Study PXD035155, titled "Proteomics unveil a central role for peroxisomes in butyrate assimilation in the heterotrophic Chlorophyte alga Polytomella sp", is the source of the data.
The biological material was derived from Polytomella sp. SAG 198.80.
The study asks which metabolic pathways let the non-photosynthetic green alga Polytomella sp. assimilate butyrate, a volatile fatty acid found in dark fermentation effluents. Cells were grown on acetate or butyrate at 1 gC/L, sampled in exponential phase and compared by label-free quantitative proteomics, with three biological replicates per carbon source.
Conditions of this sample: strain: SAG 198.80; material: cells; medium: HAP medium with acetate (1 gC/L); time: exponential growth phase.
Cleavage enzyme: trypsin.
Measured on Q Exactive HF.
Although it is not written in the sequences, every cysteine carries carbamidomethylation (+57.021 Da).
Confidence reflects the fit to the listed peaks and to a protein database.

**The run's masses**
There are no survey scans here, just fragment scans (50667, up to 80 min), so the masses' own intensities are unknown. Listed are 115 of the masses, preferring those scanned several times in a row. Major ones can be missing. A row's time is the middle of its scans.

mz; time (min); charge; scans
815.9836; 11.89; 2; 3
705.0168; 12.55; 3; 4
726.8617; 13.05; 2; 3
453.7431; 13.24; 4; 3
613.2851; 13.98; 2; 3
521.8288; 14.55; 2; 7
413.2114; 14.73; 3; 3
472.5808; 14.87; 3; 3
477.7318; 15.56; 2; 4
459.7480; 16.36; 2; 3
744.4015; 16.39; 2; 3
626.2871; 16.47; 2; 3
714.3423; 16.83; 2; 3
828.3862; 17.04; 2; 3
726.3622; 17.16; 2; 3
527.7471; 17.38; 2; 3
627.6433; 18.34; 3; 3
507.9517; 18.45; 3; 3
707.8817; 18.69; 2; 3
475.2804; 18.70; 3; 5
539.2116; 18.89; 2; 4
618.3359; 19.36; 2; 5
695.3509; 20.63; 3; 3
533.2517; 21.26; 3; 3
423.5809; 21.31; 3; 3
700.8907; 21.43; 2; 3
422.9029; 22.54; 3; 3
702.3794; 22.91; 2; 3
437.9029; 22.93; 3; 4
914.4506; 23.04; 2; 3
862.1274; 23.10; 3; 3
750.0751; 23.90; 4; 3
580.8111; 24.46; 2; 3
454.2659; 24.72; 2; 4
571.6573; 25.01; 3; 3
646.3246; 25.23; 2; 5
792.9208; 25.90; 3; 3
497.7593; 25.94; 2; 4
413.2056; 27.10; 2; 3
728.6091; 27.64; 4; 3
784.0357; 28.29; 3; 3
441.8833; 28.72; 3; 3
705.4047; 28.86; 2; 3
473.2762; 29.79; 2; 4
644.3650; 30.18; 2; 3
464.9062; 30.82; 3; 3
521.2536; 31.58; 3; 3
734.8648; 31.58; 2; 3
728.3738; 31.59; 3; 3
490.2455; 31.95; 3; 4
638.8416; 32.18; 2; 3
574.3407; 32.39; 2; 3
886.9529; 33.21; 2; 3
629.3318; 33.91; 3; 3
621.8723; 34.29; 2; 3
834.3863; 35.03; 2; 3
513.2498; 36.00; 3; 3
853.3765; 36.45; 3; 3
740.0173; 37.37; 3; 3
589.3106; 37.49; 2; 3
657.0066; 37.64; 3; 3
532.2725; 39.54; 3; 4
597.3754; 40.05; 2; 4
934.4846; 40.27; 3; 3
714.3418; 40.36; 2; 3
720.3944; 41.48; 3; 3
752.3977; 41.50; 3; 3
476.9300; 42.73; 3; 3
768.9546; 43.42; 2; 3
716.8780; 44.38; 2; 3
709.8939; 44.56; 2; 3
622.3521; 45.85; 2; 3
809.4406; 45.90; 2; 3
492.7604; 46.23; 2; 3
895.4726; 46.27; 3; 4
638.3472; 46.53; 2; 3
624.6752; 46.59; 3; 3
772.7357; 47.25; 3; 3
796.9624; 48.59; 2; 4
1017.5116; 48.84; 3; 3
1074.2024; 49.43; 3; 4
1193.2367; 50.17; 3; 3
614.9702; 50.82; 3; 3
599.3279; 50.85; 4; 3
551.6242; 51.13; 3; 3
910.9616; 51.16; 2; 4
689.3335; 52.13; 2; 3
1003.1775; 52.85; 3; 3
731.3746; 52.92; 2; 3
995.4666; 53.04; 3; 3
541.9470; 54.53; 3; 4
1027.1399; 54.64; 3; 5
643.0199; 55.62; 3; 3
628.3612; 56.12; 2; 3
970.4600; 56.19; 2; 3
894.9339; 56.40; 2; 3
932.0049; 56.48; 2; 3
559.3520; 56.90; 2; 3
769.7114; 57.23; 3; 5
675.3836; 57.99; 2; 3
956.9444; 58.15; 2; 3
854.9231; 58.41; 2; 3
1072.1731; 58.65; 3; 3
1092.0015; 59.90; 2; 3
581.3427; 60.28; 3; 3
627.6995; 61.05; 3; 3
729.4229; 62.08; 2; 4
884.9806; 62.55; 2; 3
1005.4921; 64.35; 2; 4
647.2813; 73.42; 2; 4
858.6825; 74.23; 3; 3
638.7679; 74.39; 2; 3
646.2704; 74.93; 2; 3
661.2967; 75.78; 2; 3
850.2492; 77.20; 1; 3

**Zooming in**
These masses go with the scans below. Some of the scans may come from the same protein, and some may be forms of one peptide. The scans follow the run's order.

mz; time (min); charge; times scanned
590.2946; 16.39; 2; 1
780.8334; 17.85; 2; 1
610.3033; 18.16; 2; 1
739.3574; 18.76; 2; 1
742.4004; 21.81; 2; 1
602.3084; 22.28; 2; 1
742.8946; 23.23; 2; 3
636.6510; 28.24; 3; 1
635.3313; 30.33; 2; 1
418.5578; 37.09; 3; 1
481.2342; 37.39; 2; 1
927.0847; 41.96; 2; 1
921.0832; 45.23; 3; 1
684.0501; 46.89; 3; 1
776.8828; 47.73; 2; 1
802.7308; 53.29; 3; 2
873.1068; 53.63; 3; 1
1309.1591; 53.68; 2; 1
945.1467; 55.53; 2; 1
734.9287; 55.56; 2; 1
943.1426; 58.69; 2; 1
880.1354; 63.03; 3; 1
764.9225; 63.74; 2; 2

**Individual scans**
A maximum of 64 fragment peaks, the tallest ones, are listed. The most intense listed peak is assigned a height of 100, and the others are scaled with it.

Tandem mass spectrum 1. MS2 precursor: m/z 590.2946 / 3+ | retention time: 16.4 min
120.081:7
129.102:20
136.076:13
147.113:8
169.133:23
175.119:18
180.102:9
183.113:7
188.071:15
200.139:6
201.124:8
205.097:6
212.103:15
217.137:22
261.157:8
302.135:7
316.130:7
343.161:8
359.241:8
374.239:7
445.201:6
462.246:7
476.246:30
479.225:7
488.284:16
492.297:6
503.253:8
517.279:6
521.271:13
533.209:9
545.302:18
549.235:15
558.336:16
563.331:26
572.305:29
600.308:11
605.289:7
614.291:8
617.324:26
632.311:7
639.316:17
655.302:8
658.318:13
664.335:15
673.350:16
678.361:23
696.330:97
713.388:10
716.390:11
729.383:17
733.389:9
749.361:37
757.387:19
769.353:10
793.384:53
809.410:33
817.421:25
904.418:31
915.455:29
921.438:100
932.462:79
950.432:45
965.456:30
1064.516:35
Sequence: YKGTAPMPNIGYGSNAK
Probability: 0.90
Protein: 60S ribosomal protein L32 (PPAR00522_LOCUS6170, A0A7S0UUS7, Polytomella parva)
Fragment assignments:
y1-H2O: 129.102
imm. Y: 136.076
y1: 147.113
y2-H2O: 200.139
y2-NH3: 201.124
y5: 476.246
b5-H2O: 503.253
b5: 521.271
b6-H2O: 600.308
y6: 639.316
y7: 696.330
b7: 749.361
y8: 809.410

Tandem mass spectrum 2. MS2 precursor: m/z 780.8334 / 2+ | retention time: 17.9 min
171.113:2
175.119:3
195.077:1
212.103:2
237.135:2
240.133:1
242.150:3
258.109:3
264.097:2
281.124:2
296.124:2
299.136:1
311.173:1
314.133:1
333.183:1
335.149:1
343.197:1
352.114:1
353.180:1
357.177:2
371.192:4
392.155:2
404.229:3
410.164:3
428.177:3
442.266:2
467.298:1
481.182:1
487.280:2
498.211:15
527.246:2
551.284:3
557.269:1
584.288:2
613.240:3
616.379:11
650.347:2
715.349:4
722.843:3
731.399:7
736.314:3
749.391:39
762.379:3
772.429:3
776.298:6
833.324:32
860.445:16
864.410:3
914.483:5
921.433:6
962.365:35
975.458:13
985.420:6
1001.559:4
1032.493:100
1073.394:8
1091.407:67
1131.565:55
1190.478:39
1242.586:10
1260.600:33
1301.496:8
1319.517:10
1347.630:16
Sequence: LGAEVEEGYDYCR
Probability: 0.99
Protein: 3-phosphoshikimate 1-carboxyvinyltransferase (PPAR00522_LOCUS12681, A0A7S0YHR7, Polytomella parva)
Fragment assignments:
b2: 171.113
y1: 175.119
b3: 242.150
int GAE: 258.109
y2: 335.149
a4: 343.197
b4-H2O: 353.180
int GAEV: 357.177
b4: 371.192
y3-NH3: 481.182
y3: 498.211
y4: 613.240
y5: 776.298
y6: 833.324
y7: 962.365
y8-H2O: 1073.394
y8: 1091.407
y9: 1190.478
y10: 1319.517

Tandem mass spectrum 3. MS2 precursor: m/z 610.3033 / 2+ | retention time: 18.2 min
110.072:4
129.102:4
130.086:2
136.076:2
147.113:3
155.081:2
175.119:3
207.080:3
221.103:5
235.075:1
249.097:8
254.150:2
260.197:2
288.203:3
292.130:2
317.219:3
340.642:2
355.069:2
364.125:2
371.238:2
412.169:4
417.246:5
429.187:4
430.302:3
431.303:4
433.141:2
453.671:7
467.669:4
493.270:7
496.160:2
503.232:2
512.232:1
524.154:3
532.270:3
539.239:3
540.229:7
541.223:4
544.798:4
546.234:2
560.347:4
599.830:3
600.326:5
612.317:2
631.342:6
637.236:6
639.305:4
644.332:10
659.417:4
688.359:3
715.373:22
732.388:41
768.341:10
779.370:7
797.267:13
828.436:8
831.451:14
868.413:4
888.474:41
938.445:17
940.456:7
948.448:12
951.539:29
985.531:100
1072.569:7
Sequence: M[Oxidation]SPGVTVDELR
Probability: 0.99
Protein: Probable N-acetyl-gamma-glutamyl-phosphate reductase, chloroplastic (PPAR00522_LOCUS6612, A0A7S0URU5, Polytomella parva)
Fragment assignments:
int PG: 155.081
y1: 175.119
a2: 207.080
b2: 235.075
int PGV: 254.150
y2: 288.203
y3: 417.246
y9^2: 493.270
y4: 532.270
y5: 631.342
y6: 732.388
y7: 831.451
y8: 888.474
y9: 985.531
y10: 1072.569

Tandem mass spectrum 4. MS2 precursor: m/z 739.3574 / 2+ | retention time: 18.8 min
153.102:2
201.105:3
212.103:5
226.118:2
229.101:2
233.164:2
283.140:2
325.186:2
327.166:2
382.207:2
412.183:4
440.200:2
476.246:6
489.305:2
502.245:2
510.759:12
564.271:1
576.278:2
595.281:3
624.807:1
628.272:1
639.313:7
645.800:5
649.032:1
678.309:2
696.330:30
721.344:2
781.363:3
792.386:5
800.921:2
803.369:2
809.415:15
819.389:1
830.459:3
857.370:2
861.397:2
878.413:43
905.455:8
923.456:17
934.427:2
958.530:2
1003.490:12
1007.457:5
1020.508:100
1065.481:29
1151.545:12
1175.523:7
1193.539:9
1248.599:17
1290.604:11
Against scan 1, the neutral mass is about 291.16 Da lighter. Recurring here: scan 1's y5, y6, y7 and y8.
Sequence: GTAPMPNIGYGSNAK
Probability: 0.99
Protein: 60S ribosomal protein L32 (PPAR00522_LOCUS6170, A0A7S0UUS7, Polytomella parva)
Fragment assignments:
int PM-CO: 201.105
b3-H2O: 212.103
int PM: 229.101
int PNI: 325.186
b4: 327.166
int PNIG: 382.207
b5-H2O: 440.200
y5: 476.246
y10-NH3^2: 502.245
y10^2: 510.759
y11^2: 576.278
y12^2: 624.807
y6: 639.313
y7: 696.330
y8-NH3: 792.386
y8: 809.415
y9-H2O: 905.455
y9: 923.456
y10-NH3: 1003.490
y10: 1020.508
y11: 1151.545
y12: 1248.599

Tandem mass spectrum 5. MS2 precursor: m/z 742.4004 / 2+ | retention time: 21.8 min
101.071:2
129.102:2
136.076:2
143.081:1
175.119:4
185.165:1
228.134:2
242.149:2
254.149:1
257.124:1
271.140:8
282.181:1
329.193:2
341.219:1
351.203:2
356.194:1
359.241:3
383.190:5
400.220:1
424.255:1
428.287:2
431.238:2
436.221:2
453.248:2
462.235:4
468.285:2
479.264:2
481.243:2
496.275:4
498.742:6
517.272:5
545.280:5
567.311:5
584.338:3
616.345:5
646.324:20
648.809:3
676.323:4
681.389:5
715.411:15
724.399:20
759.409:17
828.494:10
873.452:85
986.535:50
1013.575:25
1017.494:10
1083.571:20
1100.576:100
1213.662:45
Sequence: AAQLNINLTNGQAR
Probability: 0.99
Protein: 60S ribosomal protein L32 (PPAR00522_LOCUS6170, A0A7S0UUS7, Polytomella parva)
Fragment assignments:
imm. Q: 101.071
b2: 143.081
y1: 175.119
int LN: 228.134
int QL: 242.149
int GQA: 257.124
b3: 271.140
int LNI: 341.219
int QLN: 356.194
y4: 431.238
b5-NH3: 481.243
y5: 545.280
y6: 646.324
y7: 759.409
y8: 873.452
y9: 986.535
y10: 1100.576
y11: 1213.662

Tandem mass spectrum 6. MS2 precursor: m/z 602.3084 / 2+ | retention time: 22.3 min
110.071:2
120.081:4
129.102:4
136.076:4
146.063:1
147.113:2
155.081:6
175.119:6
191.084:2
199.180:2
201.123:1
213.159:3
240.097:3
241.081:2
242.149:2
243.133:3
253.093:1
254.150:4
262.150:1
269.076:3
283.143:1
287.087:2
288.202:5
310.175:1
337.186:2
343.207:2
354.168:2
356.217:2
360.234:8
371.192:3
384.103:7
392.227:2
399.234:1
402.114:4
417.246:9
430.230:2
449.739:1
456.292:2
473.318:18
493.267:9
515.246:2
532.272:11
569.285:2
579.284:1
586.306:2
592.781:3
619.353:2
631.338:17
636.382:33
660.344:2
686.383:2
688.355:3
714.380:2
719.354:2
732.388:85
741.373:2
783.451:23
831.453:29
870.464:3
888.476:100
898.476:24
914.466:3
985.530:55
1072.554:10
Relative to scan 3, this peptide measures about 15.99 Da lighter. The peaks in common include scan 3's y4, y5, y6, y7, y8, y9, y9^2 and y10.
Sequence: MSPGVTVDELR
Probability: 0.99
Protein: Probable N-acetyl-gamma-glutamyl-phosphate reductase, chloroplastic (PPAR00522_LOCUS6612, A0A7S0URU5, Polytomella parva)
Fragment assignments:
int PG: 155.081
y1: 175.119
a2: 191.084
int VT: 201.123
int EL: 243.133
int PGV: 254.150
y2: 288.202
y3-H2O: 399.234
y3: 417.246
y9^2: 493.267
y4-NH3: 515.246
y4: 532.272
y5: 631.338
y6-H2O: 714.380
y6: 732.388
y7: 831.453
y8-H2O: 870.464
y8: 888.476
y9: 985.530
y10: 1072.554

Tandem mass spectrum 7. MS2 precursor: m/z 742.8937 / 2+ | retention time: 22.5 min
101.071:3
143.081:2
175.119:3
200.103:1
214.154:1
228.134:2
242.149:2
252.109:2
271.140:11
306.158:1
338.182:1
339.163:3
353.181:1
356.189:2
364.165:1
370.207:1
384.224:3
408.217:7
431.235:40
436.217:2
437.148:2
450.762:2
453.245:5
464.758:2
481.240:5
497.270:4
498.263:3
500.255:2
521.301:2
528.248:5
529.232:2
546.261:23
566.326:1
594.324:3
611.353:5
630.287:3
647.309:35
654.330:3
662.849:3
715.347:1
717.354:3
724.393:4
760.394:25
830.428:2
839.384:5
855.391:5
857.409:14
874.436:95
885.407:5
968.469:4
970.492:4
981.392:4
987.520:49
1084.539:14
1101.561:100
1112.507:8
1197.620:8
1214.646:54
Compared with scan 5, the neutral mass is about 0.99 Da heavier. Recurring here: that scan's b2, b3, y1 and y4. Shifted by that mass: that scan's y5 to 546.261, y6 to 647.309, y7 to 760.394, y8 to 874.436, y9 to 987.520.
Sequence: AAQLNINLTN[Deamidated]GQAR
Probability: 0.99
Protein: 60S ribosomal protein L32 (PPAR00522_LOCUS6170, A0A7S0UUS7, Polytomella parva)
Fragment assignments:
imm. Q: 101.071
b2: 143.081
y1: 175.119
int AQ: 200.103
int QL-CO: 214.154
int LN: 228.134
int QL: 242.149
b3: 271.140
int QLN: 356.189
b4: 384.224
y4: 431.235
b5-NH3: 481.240
b5: 498.263
y5-NH3: 529.232
y5: 546.261
b6-NH3: 594.324
b6: 611.353
y6-NH3: 630.287
y6: 647.309
y12-H2O^2: 662.849
y7: 760.394
y8-NH3: 857.409
y8: 874.436
y9-NH3: 970.492
y9: 987.520
y10-NH3: 1084.539
y10: 1101.561
y11-NH3: 1197.620
y11: 1214.646

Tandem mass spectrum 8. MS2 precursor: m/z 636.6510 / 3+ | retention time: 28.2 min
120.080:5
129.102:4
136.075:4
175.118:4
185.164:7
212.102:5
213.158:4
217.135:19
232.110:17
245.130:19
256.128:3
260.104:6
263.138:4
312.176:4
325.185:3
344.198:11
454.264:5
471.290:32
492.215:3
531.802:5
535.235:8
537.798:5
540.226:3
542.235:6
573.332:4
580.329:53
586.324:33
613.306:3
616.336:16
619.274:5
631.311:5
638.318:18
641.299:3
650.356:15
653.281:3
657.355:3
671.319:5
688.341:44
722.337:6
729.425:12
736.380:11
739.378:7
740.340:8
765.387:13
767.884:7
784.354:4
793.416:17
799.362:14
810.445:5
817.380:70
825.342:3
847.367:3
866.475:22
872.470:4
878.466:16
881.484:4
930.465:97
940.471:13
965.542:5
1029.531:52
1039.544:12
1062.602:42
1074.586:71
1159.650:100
Sequence: CVLGTGCPPVHIAAEGLR as its M+1 isotope
Probability: 0.99
Protein: 3-phosphoshikimate 1-carboxyvinyltransferase (PPAR00522_LOCUS12681, A0A7S0YHR7, Polytomella parva)
Fragment assignments:
y1: 175.118
a2: 232.110
b2: 260.104
y10^2: 531.802
y11^2: 580.329
y6: 616.336
y7: 729.425
y14^2: 739.378
y15^2: 767.884
y8: 866.475
y9: 965.542
y10: 1062.602
y11: 1159.650

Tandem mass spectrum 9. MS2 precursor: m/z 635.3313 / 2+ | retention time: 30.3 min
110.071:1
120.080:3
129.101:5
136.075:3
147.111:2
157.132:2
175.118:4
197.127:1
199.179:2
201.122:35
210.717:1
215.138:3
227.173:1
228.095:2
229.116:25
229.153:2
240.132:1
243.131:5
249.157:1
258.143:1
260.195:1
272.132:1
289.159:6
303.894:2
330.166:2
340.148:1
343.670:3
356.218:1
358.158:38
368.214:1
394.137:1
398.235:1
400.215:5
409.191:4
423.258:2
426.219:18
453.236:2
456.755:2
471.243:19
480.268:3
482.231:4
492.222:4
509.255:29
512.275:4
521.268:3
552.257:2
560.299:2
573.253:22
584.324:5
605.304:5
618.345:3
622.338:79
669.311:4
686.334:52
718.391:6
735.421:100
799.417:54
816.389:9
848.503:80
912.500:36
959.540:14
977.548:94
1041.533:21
Sequence: DLELLLM[Oxidation]HNR
Probability: 0.99
Protein: 60S ribosomal protein L32 (PPAR00522_LOCUS6170, A0A7S0UUS7, Polytomella parva)
Fragment assignments:
imm. H: 110.071
y1: 175.118
int LL-CO: 199.179
a2: 201.122
int LE-CO: 215.138
int LL: 227.173
b2: 229.116
int LE: 243.131
y2-NH3: 272.132
y2: 289.159
a3: 330.166
b3-H2O: 340.148
y5^2: 343.670
int LEL: 356.218
b3: 358.158
y6-CH4SO^2: 368.214
y6^2: 400.215
y3-NH3: 409.191
y3: 426.219
b4-H2O: 453.236
y7^2: 456.755
b4: 471.243
y4-CH4SO: 509.255
y8-H2O^2: 512.275
y4: 573.253
b5: 584.324
y5-CH4SO: 622.338
y5-NH3: 669.311
y5: 686.334
y6-CH4SO: 735.421
y6: 799.417
y7-CH4SO: 848.503
y7: 912.500
y8-CH4SO: 977.548
y8: 1041.533

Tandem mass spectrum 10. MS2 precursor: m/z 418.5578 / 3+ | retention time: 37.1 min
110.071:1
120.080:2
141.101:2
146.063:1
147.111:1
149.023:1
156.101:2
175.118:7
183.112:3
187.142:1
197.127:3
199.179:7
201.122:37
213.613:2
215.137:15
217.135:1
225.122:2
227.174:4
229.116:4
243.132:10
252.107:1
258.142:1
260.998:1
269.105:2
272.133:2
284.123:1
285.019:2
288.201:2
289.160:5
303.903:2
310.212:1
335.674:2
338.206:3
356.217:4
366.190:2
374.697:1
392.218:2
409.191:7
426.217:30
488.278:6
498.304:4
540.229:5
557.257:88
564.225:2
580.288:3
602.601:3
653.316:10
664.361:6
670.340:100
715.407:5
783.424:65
Against scan 9, the neutral mass is about 16.00 Da lighter. The peaks in common include that scan's b2, y1, y2 and y3. Shifted by that mass, divided by the ion's charge: that scan's y4 to 557.257, y5 to 670.340, y5^2 to 335.674, y6 to 783.424, y6^2 to 392.218.
Sequence: DLELLLMHNR
Probability: 0.99
Protein: 60S ribosomal protein L32 (PPAR00522_LOCUS6170, A0A7S0UUS7, Polytomella parva)
Fragment assignments:
imm. H: 110.071
y1: 175.118
int LL-CO: 199.179
a2: 201.122
y3^2: 213.613
int LE-CO: 215.137
int LE-H2O: 225.122
int LL: 227.174
b2: 229.116
int LE: 243.132
int HN: 252.107
int MH: 269.105
y2-NH3: 272.133
y2: 289.160
y5^2: 335.674
int LEL-H2O: 338.206
int LEL: 356.217
y6^2: 392.218
y3-NH3: 409.191
y3: 426.217
y4-NH3: 540.229
y4: 557.257
y5-NH3: 653.316
y5: 670.340
y6: 783.424

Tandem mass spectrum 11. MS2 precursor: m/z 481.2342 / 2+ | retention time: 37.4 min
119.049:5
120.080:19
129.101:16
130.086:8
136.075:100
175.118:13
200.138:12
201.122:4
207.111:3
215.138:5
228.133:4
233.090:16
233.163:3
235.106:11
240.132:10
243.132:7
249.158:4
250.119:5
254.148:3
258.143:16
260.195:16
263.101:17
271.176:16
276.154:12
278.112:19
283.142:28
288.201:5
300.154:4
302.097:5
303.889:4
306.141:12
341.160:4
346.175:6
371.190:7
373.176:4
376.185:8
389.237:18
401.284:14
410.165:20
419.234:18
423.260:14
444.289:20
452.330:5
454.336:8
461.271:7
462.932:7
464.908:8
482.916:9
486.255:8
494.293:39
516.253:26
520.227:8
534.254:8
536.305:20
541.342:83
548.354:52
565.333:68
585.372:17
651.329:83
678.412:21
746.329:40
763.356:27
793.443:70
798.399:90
Sequence: YFDFLEK
Probability: 0.95
Protein: 3-phosphoshikimate 1-carboxyvinyltransferase (PPAR00522_LOCUS12681, A0A7S0YHR7, Polytomella parva)
Fragment assignments:
imm. F: 120.080
y1-H2O: 129.101
y1-NH3: 130.086
imm. Y: 136.075
y2-H2O: 258.143
y2: 276.154
a2: 283.142
int DFL: 376.185
y3: 389.237
y4: 536.305
y5: 651.329
y6: 798.399

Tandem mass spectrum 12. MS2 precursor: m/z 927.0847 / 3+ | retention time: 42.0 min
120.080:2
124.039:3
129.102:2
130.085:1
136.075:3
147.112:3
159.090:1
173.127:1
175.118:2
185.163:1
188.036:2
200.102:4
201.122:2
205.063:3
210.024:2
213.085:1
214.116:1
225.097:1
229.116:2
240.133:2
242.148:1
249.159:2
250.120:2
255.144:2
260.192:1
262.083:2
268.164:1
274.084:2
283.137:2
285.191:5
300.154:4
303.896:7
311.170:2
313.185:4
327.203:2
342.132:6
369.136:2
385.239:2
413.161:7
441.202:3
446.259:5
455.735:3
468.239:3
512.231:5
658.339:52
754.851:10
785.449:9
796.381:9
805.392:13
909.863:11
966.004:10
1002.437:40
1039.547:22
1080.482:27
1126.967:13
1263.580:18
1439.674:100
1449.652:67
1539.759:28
Sequence: GM[Oxidation]GGSVLGVWCAHGEGQCLFPDEAVK as its M+2 isotope
Probability: 0.90
Protein: Phosphoribosylformylglycinamidine synthase (PPAR00522_LOCUS18776, A0A7S0YPV6, Polytomella parva)
Fragment assignments:
imm. F: 120.080
y1-H2O: 129.102
y1-NH3: 130.085
y1: 147.112
imm. W: 159.090
b2: 205.063
int PD: 213.085
b3: 262.083
int EAV: 300.154
y4: 446.259
int PDEAV: 512.231
y6: 658.339
y7: 805.392
y17^2: 1002.437
y19^2: 1080.482
y11: 1263.580
y13: 1449.652

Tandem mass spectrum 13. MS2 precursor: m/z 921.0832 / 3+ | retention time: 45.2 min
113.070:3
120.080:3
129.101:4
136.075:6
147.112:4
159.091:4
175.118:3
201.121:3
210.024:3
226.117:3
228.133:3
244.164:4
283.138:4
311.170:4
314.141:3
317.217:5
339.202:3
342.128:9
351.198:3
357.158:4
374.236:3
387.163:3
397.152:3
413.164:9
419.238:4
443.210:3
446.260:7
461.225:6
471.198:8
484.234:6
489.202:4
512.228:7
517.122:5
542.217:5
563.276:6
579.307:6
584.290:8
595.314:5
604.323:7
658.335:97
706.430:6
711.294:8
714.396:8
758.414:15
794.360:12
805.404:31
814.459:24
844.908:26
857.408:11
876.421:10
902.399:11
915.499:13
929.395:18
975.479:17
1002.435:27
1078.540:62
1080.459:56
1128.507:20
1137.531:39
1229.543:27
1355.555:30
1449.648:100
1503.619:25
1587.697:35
Sequence: GMGGSVLGVWCAHGEGQCLFPDEAVK
Probability: 0.90
Protein: Phosphoribosylformylglycinamidine synthase (PPAR00522_LOCUS18776, A0A7S0YPV6, Polytomella parva)
Fragment assignments:
imm. F: 120.080
y1-H2O: 129.101
y1: 147.112
imm. W: 159.091
y3: 317.217
int PDE: 342.128
int PDEA: 413.164
y4: 446.260
b6-H2O: 471.198
b7-H2O: 584.290
y6: 658.335
y7: 805.404
y17^2: 1002.435
y20-NH3^2: 1128.507
y13: 1449.648

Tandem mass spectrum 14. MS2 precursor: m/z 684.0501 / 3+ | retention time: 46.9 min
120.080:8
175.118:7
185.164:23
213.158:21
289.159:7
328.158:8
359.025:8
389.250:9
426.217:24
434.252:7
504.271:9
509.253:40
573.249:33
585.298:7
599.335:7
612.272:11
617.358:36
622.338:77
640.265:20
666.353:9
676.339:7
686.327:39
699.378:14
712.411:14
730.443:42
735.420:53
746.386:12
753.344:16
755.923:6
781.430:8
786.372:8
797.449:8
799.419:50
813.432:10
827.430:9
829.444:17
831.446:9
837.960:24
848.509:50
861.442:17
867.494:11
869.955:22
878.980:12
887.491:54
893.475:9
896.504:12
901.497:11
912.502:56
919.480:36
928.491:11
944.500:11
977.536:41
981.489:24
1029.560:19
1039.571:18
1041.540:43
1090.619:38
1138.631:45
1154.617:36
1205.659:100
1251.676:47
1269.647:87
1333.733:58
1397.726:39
Compared with scan 9, this peptide measures about 780.48 Da heavier. Shared peaks include that scan's y1, y2, y3, y4, y5, y6, y7 and y8. Shifted by that mass: that scan's b3 to 1138.631 (b10 here).
Sequence: VLVNNLKDLELLLM[Oxidation]HNR
Probability: 0.99
Protein: 60S ribosomal protein L32 (PPAR00522_LOCUS6170, A0A7S0UUS7, Polytomella parva)
Fragment assignments:
y1: 175.118
a2: 185.164
b2: 213.158
y2: 289.159
int VNN: 328.158
y3: 426.217
y4-CH4SO: 509.253
y4: 573.249
b11-H2O^2: 617.358
y5-CH4SO: 622.338
y5: 686.327
y11^2: 699.378
b13-H2O^2: 730.443
y6-CH4SO: 735.420
y12^2: 755.923
y6: 799.419
y14-CH4SO^2: 837.960
y14-NH3^2: 861.442
y14^2: 869.955
y15-CH4SO^2: 887.491
b8: 896.504
y7: 912.502
y15^2: 919.480
y8-CH4SO: 977.536
y8: 1041.540
y9-CH4SO: 1090.619
b10: 1138.631
y9: 1154.617
y10-CH4SO: 1205.659
y10: 1269.647
y11: 1397.726

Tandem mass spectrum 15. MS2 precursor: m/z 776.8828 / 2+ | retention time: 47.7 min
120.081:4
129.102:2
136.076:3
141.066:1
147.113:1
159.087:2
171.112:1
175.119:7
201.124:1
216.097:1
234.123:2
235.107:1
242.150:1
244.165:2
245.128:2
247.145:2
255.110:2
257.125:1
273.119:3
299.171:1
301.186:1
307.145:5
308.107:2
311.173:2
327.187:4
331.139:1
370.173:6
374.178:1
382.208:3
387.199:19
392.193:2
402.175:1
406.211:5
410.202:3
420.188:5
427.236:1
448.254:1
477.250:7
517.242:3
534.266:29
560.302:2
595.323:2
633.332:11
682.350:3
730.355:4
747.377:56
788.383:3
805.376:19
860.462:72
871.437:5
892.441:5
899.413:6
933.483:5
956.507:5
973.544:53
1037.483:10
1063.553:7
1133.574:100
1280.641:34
Sequence: GTNFCLINVFPDR
Probability: 0.99
Protein: Probable N-acetyl-gamma-glutamyl-phosphate reductase, chloroplastic (PPAR00522_LOCUS6612, A0A7S0URU5, Polytomella parva)
Fragment assignments:
imm. F: 120.081
b2-H2O: 141.066
y1: 175.119
int TN: 216.097
int FP: 245.128
int VF: 247.145
b3-H2O: 255.110
b3: 273.119
int FC: 308.107
y3-NH3: 370.173
y3: 387.199
a4: 392.193
b4-H2O: 402.175
b4: 420.188
y4-NH3: 517.242
y4: 534.266
y5: 633.332
y6-NH3: 730.355
y6: 747.377
b7-H2O: 788.383
y7: 860.462
y8: 973.544
y9: 1133.574
y10: 1280.641

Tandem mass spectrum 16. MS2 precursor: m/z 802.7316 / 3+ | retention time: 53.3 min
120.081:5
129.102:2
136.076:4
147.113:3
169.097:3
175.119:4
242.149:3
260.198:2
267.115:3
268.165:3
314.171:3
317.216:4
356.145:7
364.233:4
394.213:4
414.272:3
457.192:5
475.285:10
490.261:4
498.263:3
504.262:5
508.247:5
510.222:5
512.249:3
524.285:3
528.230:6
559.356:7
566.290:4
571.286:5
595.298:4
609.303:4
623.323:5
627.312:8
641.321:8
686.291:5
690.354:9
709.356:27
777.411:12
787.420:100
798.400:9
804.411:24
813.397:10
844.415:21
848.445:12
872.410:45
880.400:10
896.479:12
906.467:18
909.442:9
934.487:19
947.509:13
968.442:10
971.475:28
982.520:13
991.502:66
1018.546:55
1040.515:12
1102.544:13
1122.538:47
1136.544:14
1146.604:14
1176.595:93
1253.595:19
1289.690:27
Sequence: GASGQGLQNLNLMMGFPEETALK
Probability: 0.99
Protein: Probable N-acetyl-gamma-glutamyl-phosphate reductase, chloroplastic (PPAR00522_LOCUS6612, A0A7S0URU5, Polytomella parva)
Fragment assignments:
imm. F: 120.081
y1-H2O: 129.102
y1: 147.113
y2: 260.198
int PEE: 356.145
y7^2: 394.213
y4-H2O: 414.272
int PEET: 457.192
int PEETA: 528.230
b7: 571.286
y6: 690.354
y7: 787.420
b9: 813.397
b10-NH3: 909.442
y8: 934.487
y9: 991.502
b11: 1040.515
y10: 1122.538
y11: 1253.595

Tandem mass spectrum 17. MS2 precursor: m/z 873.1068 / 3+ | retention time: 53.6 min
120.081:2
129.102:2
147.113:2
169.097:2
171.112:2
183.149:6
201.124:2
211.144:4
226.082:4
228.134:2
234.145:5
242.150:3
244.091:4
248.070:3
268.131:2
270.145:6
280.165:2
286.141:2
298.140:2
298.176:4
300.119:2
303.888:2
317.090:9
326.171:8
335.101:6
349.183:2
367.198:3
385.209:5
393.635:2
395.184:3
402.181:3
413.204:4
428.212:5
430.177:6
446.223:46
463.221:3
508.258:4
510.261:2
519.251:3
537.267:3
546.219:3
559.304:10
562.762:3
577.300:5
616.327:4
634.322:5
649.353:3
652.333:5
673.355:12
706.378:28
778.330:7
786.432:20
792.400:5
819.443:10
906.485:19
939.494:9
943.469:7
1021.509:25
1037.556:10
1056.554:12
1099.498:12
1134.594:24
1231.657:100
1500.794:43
Sequence: SCSLPLSSPSTPATPIDSLFLPDSK
Probability: 0.99
Protein: Phosphoribosylformylglycinamidine synthase (PPAR00522_LOCUS18776, A0A7S0YPV6, Polytomella parva)
Fragment assignments:
imm. F: 120.081
y1-H2O: 129.102
y1: 147.113
int PA: 169.097
int LP-CO: 183.149
int SL: 201.124
int LP: 211.144
y2: 234.145
b2: 248.070
int PST-H2O: 268.131
int TPA: 270.145
int SLP-H2O: 280.165
int PST: 286.141
int SLP: 298.176
int PDS: 300.119
b3-H2O: 317.090
int PID: 326.171
b3: 335.101
int PATP: 367.198
int PLSS: 385.209
int PIDS: 413.204
y4-H2O: 428.212
b4-H2O: 430.177
y4: 446.223
int DSLF: 463.221
y5: 559.304
y11^2: 616.327
int PIDSLF: 673.355
y6: 706.378
y8: 906.485
y9: 1021.509
b11-H2O: 1099.498
y10: 1134.594
y11: 1231.657
y14: 1500.794

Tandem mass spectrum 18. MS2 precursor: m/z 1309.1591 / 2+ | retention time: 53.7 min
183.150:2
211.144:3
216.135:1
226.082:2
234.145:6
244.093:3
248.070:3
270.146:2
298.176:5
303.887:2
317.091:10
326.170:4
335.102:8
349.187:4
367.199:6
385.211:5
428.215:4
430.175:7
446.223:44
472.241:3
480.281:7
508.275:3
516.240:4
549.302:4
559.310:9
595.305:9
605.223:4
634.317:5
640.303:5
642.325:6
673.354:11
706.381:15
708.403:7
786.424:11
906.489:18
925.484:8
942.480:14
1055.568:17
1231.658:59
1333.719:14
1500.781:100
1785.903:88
Same neutral mass as scan 17, at another charge and at about the same time. Recurring here: scan 17's b3, y2, y4, y5, y6, y8, y11 and y14.
Sequence: SCSLPLSSPSTPATPIDSLFLPDSK
Probability: 0.90
Protein: Phosphoribosylformylglycinamidine synthase (PPAR00522_LOCUS18776, A0A7S0YPV6, Polytomella parva)
Fragment assignments:
int LP-CO: 183.150
int LP: 211.144
y2-H2O: 216.135
y2: 234.145
b2: 248.070
int TPA: 270.146
int SLP: 298.176
b3-H2O: 317.091
int PID: 326.170
b3: 335.102
int PATP: 367.199
y4-H2O: 428.215
b4-H2O: 430.175
y4: 446.223
int PATPI: 480.281
y5: 559.310
int PATPID: 595.305
b6-H2O: 640.303
int PIDSLF: 673.354
y6: 706.381
y8: 906.489
y11: 1231.658
y14: 1500.781
y17: 1785.903

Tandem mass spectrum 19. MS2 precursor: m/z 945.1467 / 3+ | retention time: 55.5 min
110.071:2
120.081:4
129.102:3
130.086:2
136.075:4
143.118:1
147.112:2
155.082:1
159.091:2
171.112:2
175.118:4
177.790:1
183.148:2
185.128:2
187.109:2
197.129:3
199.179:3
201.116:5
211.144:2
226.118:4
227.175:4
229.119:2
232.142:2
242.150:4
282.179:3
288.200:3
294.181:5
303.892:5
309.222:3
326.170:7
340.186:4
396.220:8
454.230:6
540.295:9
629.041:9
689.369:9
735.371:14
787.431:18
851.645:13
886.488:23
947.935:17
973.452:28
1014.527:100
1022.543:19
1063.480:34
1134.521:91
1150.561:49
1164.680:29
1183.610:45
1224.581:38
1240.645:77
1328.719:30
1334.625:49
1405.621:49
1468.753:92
Sequence: ALVVHSEGLDELTPMGPAEVVEVVEGR as its M+1 isotope
Probability: 0.90
Protein: anthranilate phosphoribosyltransferase (PPAR00522_LOCUS7589, A0A7S0UT03, Polytomella parva)
Fragment assignments:
imm. H: 110.071
int GL-CO: 143.118
int GP: 155.082
int GL: 171.112
y1: 175.118
b2: 185.128
int GPA: 226.118
int LD: 229.119
y2: 232.142
y7: 787.431
y8: 886.488
b20-H2O^2: 1014.527
b11: 1150.561
y11: 1183.610
y12: 1240.645
y14: 1468.753

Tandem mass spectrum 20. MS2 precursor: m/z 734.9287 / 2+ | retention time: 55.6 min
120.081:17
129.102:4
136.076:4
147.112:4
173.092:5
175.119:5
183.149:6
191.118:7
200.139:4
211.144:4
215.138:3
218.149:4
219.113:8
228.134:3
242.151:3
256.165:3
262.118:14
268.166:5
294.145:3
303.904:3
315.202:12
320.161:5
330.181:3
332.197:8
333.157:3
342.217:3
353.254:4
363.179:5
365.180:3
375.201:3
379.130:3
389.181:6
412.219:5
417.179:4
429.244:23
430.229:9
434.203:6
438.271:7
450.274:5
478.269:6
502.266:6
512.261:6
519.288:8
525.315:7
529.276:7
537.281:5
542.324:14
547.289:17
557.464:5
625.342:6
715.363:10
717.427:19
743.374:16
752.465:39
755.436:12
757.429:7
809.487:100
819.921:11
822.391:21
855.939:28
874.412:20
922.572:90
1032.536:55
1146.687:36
Sequence: TAFNILGPLLNPAK
Probability: 0.99
Protein: anthranilate phosphoribosyltransferase (PPAR00522_LOCUS7589, A0A7S0UT03, Polytomella parva)
Fragment assignments:
imm. F: 120.081
y1-H2O: 129.102
y1: 147.112
b2: 173.092
int PL-CO: 183.149
int AF-CO: 191.118
y2-H2O: 200.139
int PL: 211.144
y2: 218.149
int AF: 219.113
int NI: 228.134
int FN: 262.118
int LGP: 268.166
y3: 315.202
b3: 320.161
int AFN: 333.157
int FNI: 375.201
y4-NH3: 412.219
b4-NH3: 417.179
y4: 429.244
b4: 434.203
int PLLN: 438.271
a5: 519.288
b5-H2O: 529.276
y5: 542.324
b5: 547.289
y7: 752.465
y8: 809.487
y9: 922.572

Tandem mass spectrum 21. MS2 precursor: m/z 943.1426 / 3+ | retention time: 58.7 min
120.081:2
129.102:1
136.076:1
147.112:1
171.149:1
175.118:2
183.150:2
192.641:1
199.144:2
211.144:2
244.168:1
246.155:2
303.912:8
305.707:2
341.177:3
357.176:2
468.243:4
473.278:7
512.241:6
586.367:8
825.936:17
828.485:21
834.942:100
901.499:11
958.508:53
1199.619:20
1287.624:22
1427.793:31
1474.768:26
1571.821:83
Sequence: VVEGTVEGDSANPPTTDSLEELLNLAR as its M+1 isotope
Probability: 0.85
Competing matches: something unlisted - 0.15
Protein: GrpE protein homolog (PPAR00522_LOCUS13017, A0A7S0V586, Polytomella parva)
Fragment assignments:
a2: 171.149
y1: 175.118
b2: 199.144
y2: 246.155
b5-H2O: 468.243
y4: 473.278
y5: 586.367
y15-H2O^2: 825.936
y7: 828.485
y15^2: 834.942
y13: 1474.768
y14: 1571.821

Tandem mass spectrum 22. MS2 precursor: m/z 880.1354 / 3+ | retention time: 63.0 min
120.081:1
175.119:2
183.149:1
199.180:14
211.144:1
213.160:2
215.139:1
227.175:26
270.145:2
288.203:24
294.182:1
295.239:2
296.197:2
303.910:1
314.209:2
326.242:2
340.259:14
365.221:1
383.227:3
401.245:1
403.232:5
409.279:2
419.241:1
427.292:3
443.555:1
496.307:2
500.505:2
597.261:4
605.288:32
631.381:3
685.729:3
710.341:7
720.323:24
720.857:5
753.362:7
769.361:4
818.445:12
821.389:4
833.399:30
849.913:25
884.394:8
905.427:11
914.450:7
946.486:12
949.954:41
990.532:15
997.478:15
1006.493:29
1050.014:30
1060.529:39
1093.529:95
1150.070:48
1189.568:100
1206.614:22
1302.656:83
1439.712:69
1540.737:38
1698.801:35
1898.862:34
Sequence: ILLLSSLAEGTTHIENILDSDDIR
Probability: 0.99
Protein: 3-phosphoshikimate 1-carboxyvinyltransferase (PPAR00522_LOCUS12681, A0A7S0YHR7, Polytomella parva)
Fragment assignments:
y1: 175.119
a2: 199.180
b2: 227.175
y2: 288.203
int LLS-H2O: 296.197
int LLS: 314.209
b3: 340.259
y3: 403.232
int LLLS: 427.292
y5: 605.288
y6: 720.323
y7: 833.399
y15^2: 849.913
y16-H2O^2: 905.427
y16^2: 914.450
y8: 946.486
y17^2: 949.954
y18^2: 1006.493
y19^2: 1050.014
y9: 1060.529
y20^2: 1093.529
y21^2: 1150.070
y10: 1189.568
y22^2: 1206.614
y11: 1302.656
y12: 1439.712

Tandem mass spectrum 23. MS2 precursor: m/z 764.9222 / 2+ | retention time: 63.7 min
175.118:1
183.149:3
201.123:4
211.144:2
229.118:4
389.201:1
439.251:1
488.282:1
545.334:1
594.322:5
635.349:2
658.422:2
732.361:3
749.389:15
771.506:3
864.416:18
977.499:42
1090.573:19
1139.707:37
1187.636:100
Sequence: DLIPLLDNFELAR
Probability: 0.99
Protein: GrpE protein homolog (PPAR00522_LOCUS13017, A0A7S0V586, Polytomella parva)
Fragment assignments:
y1: 175.118
int IP-CO: 183.149
a2: 201.123
int IP: 211.144
b2: 229.118
b4: 439.251
y4: 488.282
y10^2: 594.322
y5: 635.349
y6-NH3: 732.361
y6: 749.389
y7: 864.416
y8: 977.499
y9: 1090.573
y10: 1187.636

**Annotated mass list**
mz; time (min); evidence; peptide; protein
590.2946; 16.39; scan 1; YKGTAPMPNIGYGSNAK; 60S ribosomal protein L32 (A0A7S0UUS7)
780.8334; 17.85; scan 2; LGAEVEEGYDYCR; 3-phosphoshikimate 1-carboxyvinyltransferase (A0A7S0YHR7)
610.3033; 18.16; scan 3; M[Oxidation]SPGVTVDELR; Probable N-acetyl-gamma-glutamyl-phosphate reductase, chloroplastic (A0A7S0URU5)
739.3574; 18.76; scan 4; GTAPMPNIGYGSNAK; 60S ribosomal protein L32 (A0A7S0UUS7)
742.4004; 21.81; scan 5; AAQLNINLTNGQAR; 60S ribosomal protein L32 (A0A7S0UUS7)
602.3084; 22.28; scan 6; MSPGVTVDELR; Probable N-acetyl-gamma-glutamyl-phosphate reductase, chloroplastic (A0A7S0URU5)
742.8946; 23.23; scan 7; AAQLNINLTN[Deamidated]GQAR; 60S ribosomal protein L32 (A0A7S0UUS7)
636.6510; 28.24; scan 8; CVLGTGCPPVHIAAEGLR as its M+1 isotope; 3-phosphoshikimate 1-carboxyvinyltransferase (A0A7S0YHR7)
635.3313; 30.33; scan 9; DLELLLM[Oxidation]HNR; 60S ribosomal protein L32 (A0A7S0UUS7)
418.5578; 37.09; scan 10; DLELLLMHNR; 60S ribosomal protein L32 (A0A7S0UUS7)
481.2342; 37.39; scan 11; YFDFLEK; 3-phosphoshikimate 1-carboxyvinyltransferase (A0A7S0YHR7)
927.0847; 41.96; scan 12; GM[Oxidation]GGSVLGVWCAHGEGQCLFPDEAVK as its M+2 isotope; Phosphoribosylformylglycinamidine synthase (A0A7S0YPV6)
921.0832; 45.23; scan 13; GMGGSVLGVWCAHGEGQCLFPDEAVK; Phosphoribosylformylglycinamidine synthase (A0A7S0YPV6)
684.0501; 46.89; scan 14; VLVNNLKDLELLLM[Oxidation]HNR; 60S ribosomal protein L32 (A0A7S0UUS7)
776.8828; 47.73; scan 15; GTNFCLINVFPDR; Probable N-acetyl-gamma-glutamyl-phosphate reductase, chloroplastic (A0A7S0URU5)
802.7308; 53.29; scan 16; GASGQGLQNLNLMMGFPEETALK; Probable N-acetyl-gamma-glutamyl-phosphate reductase, chloroplastic (A0A7S0URU5)
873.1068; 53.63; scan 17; SCSLPLSSPSTPATPIDSLFLPDSK; Phosphoribosylformylglycinamidine synthase (A0A7S0YPV6)
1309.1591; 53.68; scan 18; SCSLPLSSPSTPATPIDSLFLPDSK; Phosphoribosylformylglycinamidine synthase (A0A7S0YPV6)
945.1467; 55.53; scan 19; ALVVHSEGLDELTPMGPAEVVEVVEGR as its M+1 isotope; anthranilate phosphoribosyltransferase (A0A7S0UT03)
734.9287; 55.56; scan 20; TAFNILGPLLNPAK; anthranilate phosphoribosyltransferase (A0A7S0UT03)
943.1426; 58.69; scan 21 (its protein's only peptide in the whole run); VVEGTVEGDSANPPTTDSLEELLNLAR as its M+1 isotope; GrpE protein homolog (A0A7S0V586) (rests on one peptide)
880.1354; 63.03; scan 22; ILLLSSLAEGTTHIENILDSDDIR; 3-phosphoshikimate 1-carboxyvinyltransferase (A0A7S0YHR7)
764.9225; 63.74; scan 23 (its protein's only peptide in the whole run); DLIPLLDNFELAR; GrpE protein homolog (A0A7S0V586) (rests on one peptide)

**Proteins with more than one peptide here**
- Scans 1, 4, 5, 7, 9, 10 and 14: 5 peptides of 60S ribosomal protein L32 (PPAR00522_LOCUS6170, A0A7S0UUS7, Polytomella parva). These scans cover residues 47-63, 75-91 and 113-126 of its 133 residues.
- Scans 2, 8, 11 and 22: 4 peptides of 3-phosphoshikimate 1-carboxyvinyltransferase (PPAR00522_LOCUS12681, A0A7S0YHR7, Polytomella parva). These scans cover residues 79-102, 193-210, 416-428 and 482-488 of its 492 residues.
- Scans 3, 6, 15 and 16: 3 peptides of Probable N-acetyl-gamma-glutamyl-phosphate reductase, chloroplastic (PPAR00522_LOCUS6612, A0A7S0URU5, Polytomella parva). These scans cover residues 281-291, 320-332 and 349-371 of its 377 residues.
- Scans 12, 13, 17 and 18: 2 peptides of Phosphoribosylformylglycinamidine synthase (PPAR00522_LOCUS18776, A0A7S0YPV6, Polytomella parva). These scans cover residues 18-42 and 74-99 of its 192 residues.
- Scans 19 and 20: 2 peptides of anthranilate phosphoribosyltransferase (PPAR00522_LOCUS7589, A0A7S0UT03, Polytomella parva). These scans cover residues 222-235 and 264-290 of its 395 residues.
- Scans 21 and 23: 2 peptides of GrpE protein homolog (PPAR00522_LOCUS13017, A0A7S0V586, Polytomella parva). These scans cover residues 73-99 and 186-198 of its 300 residues.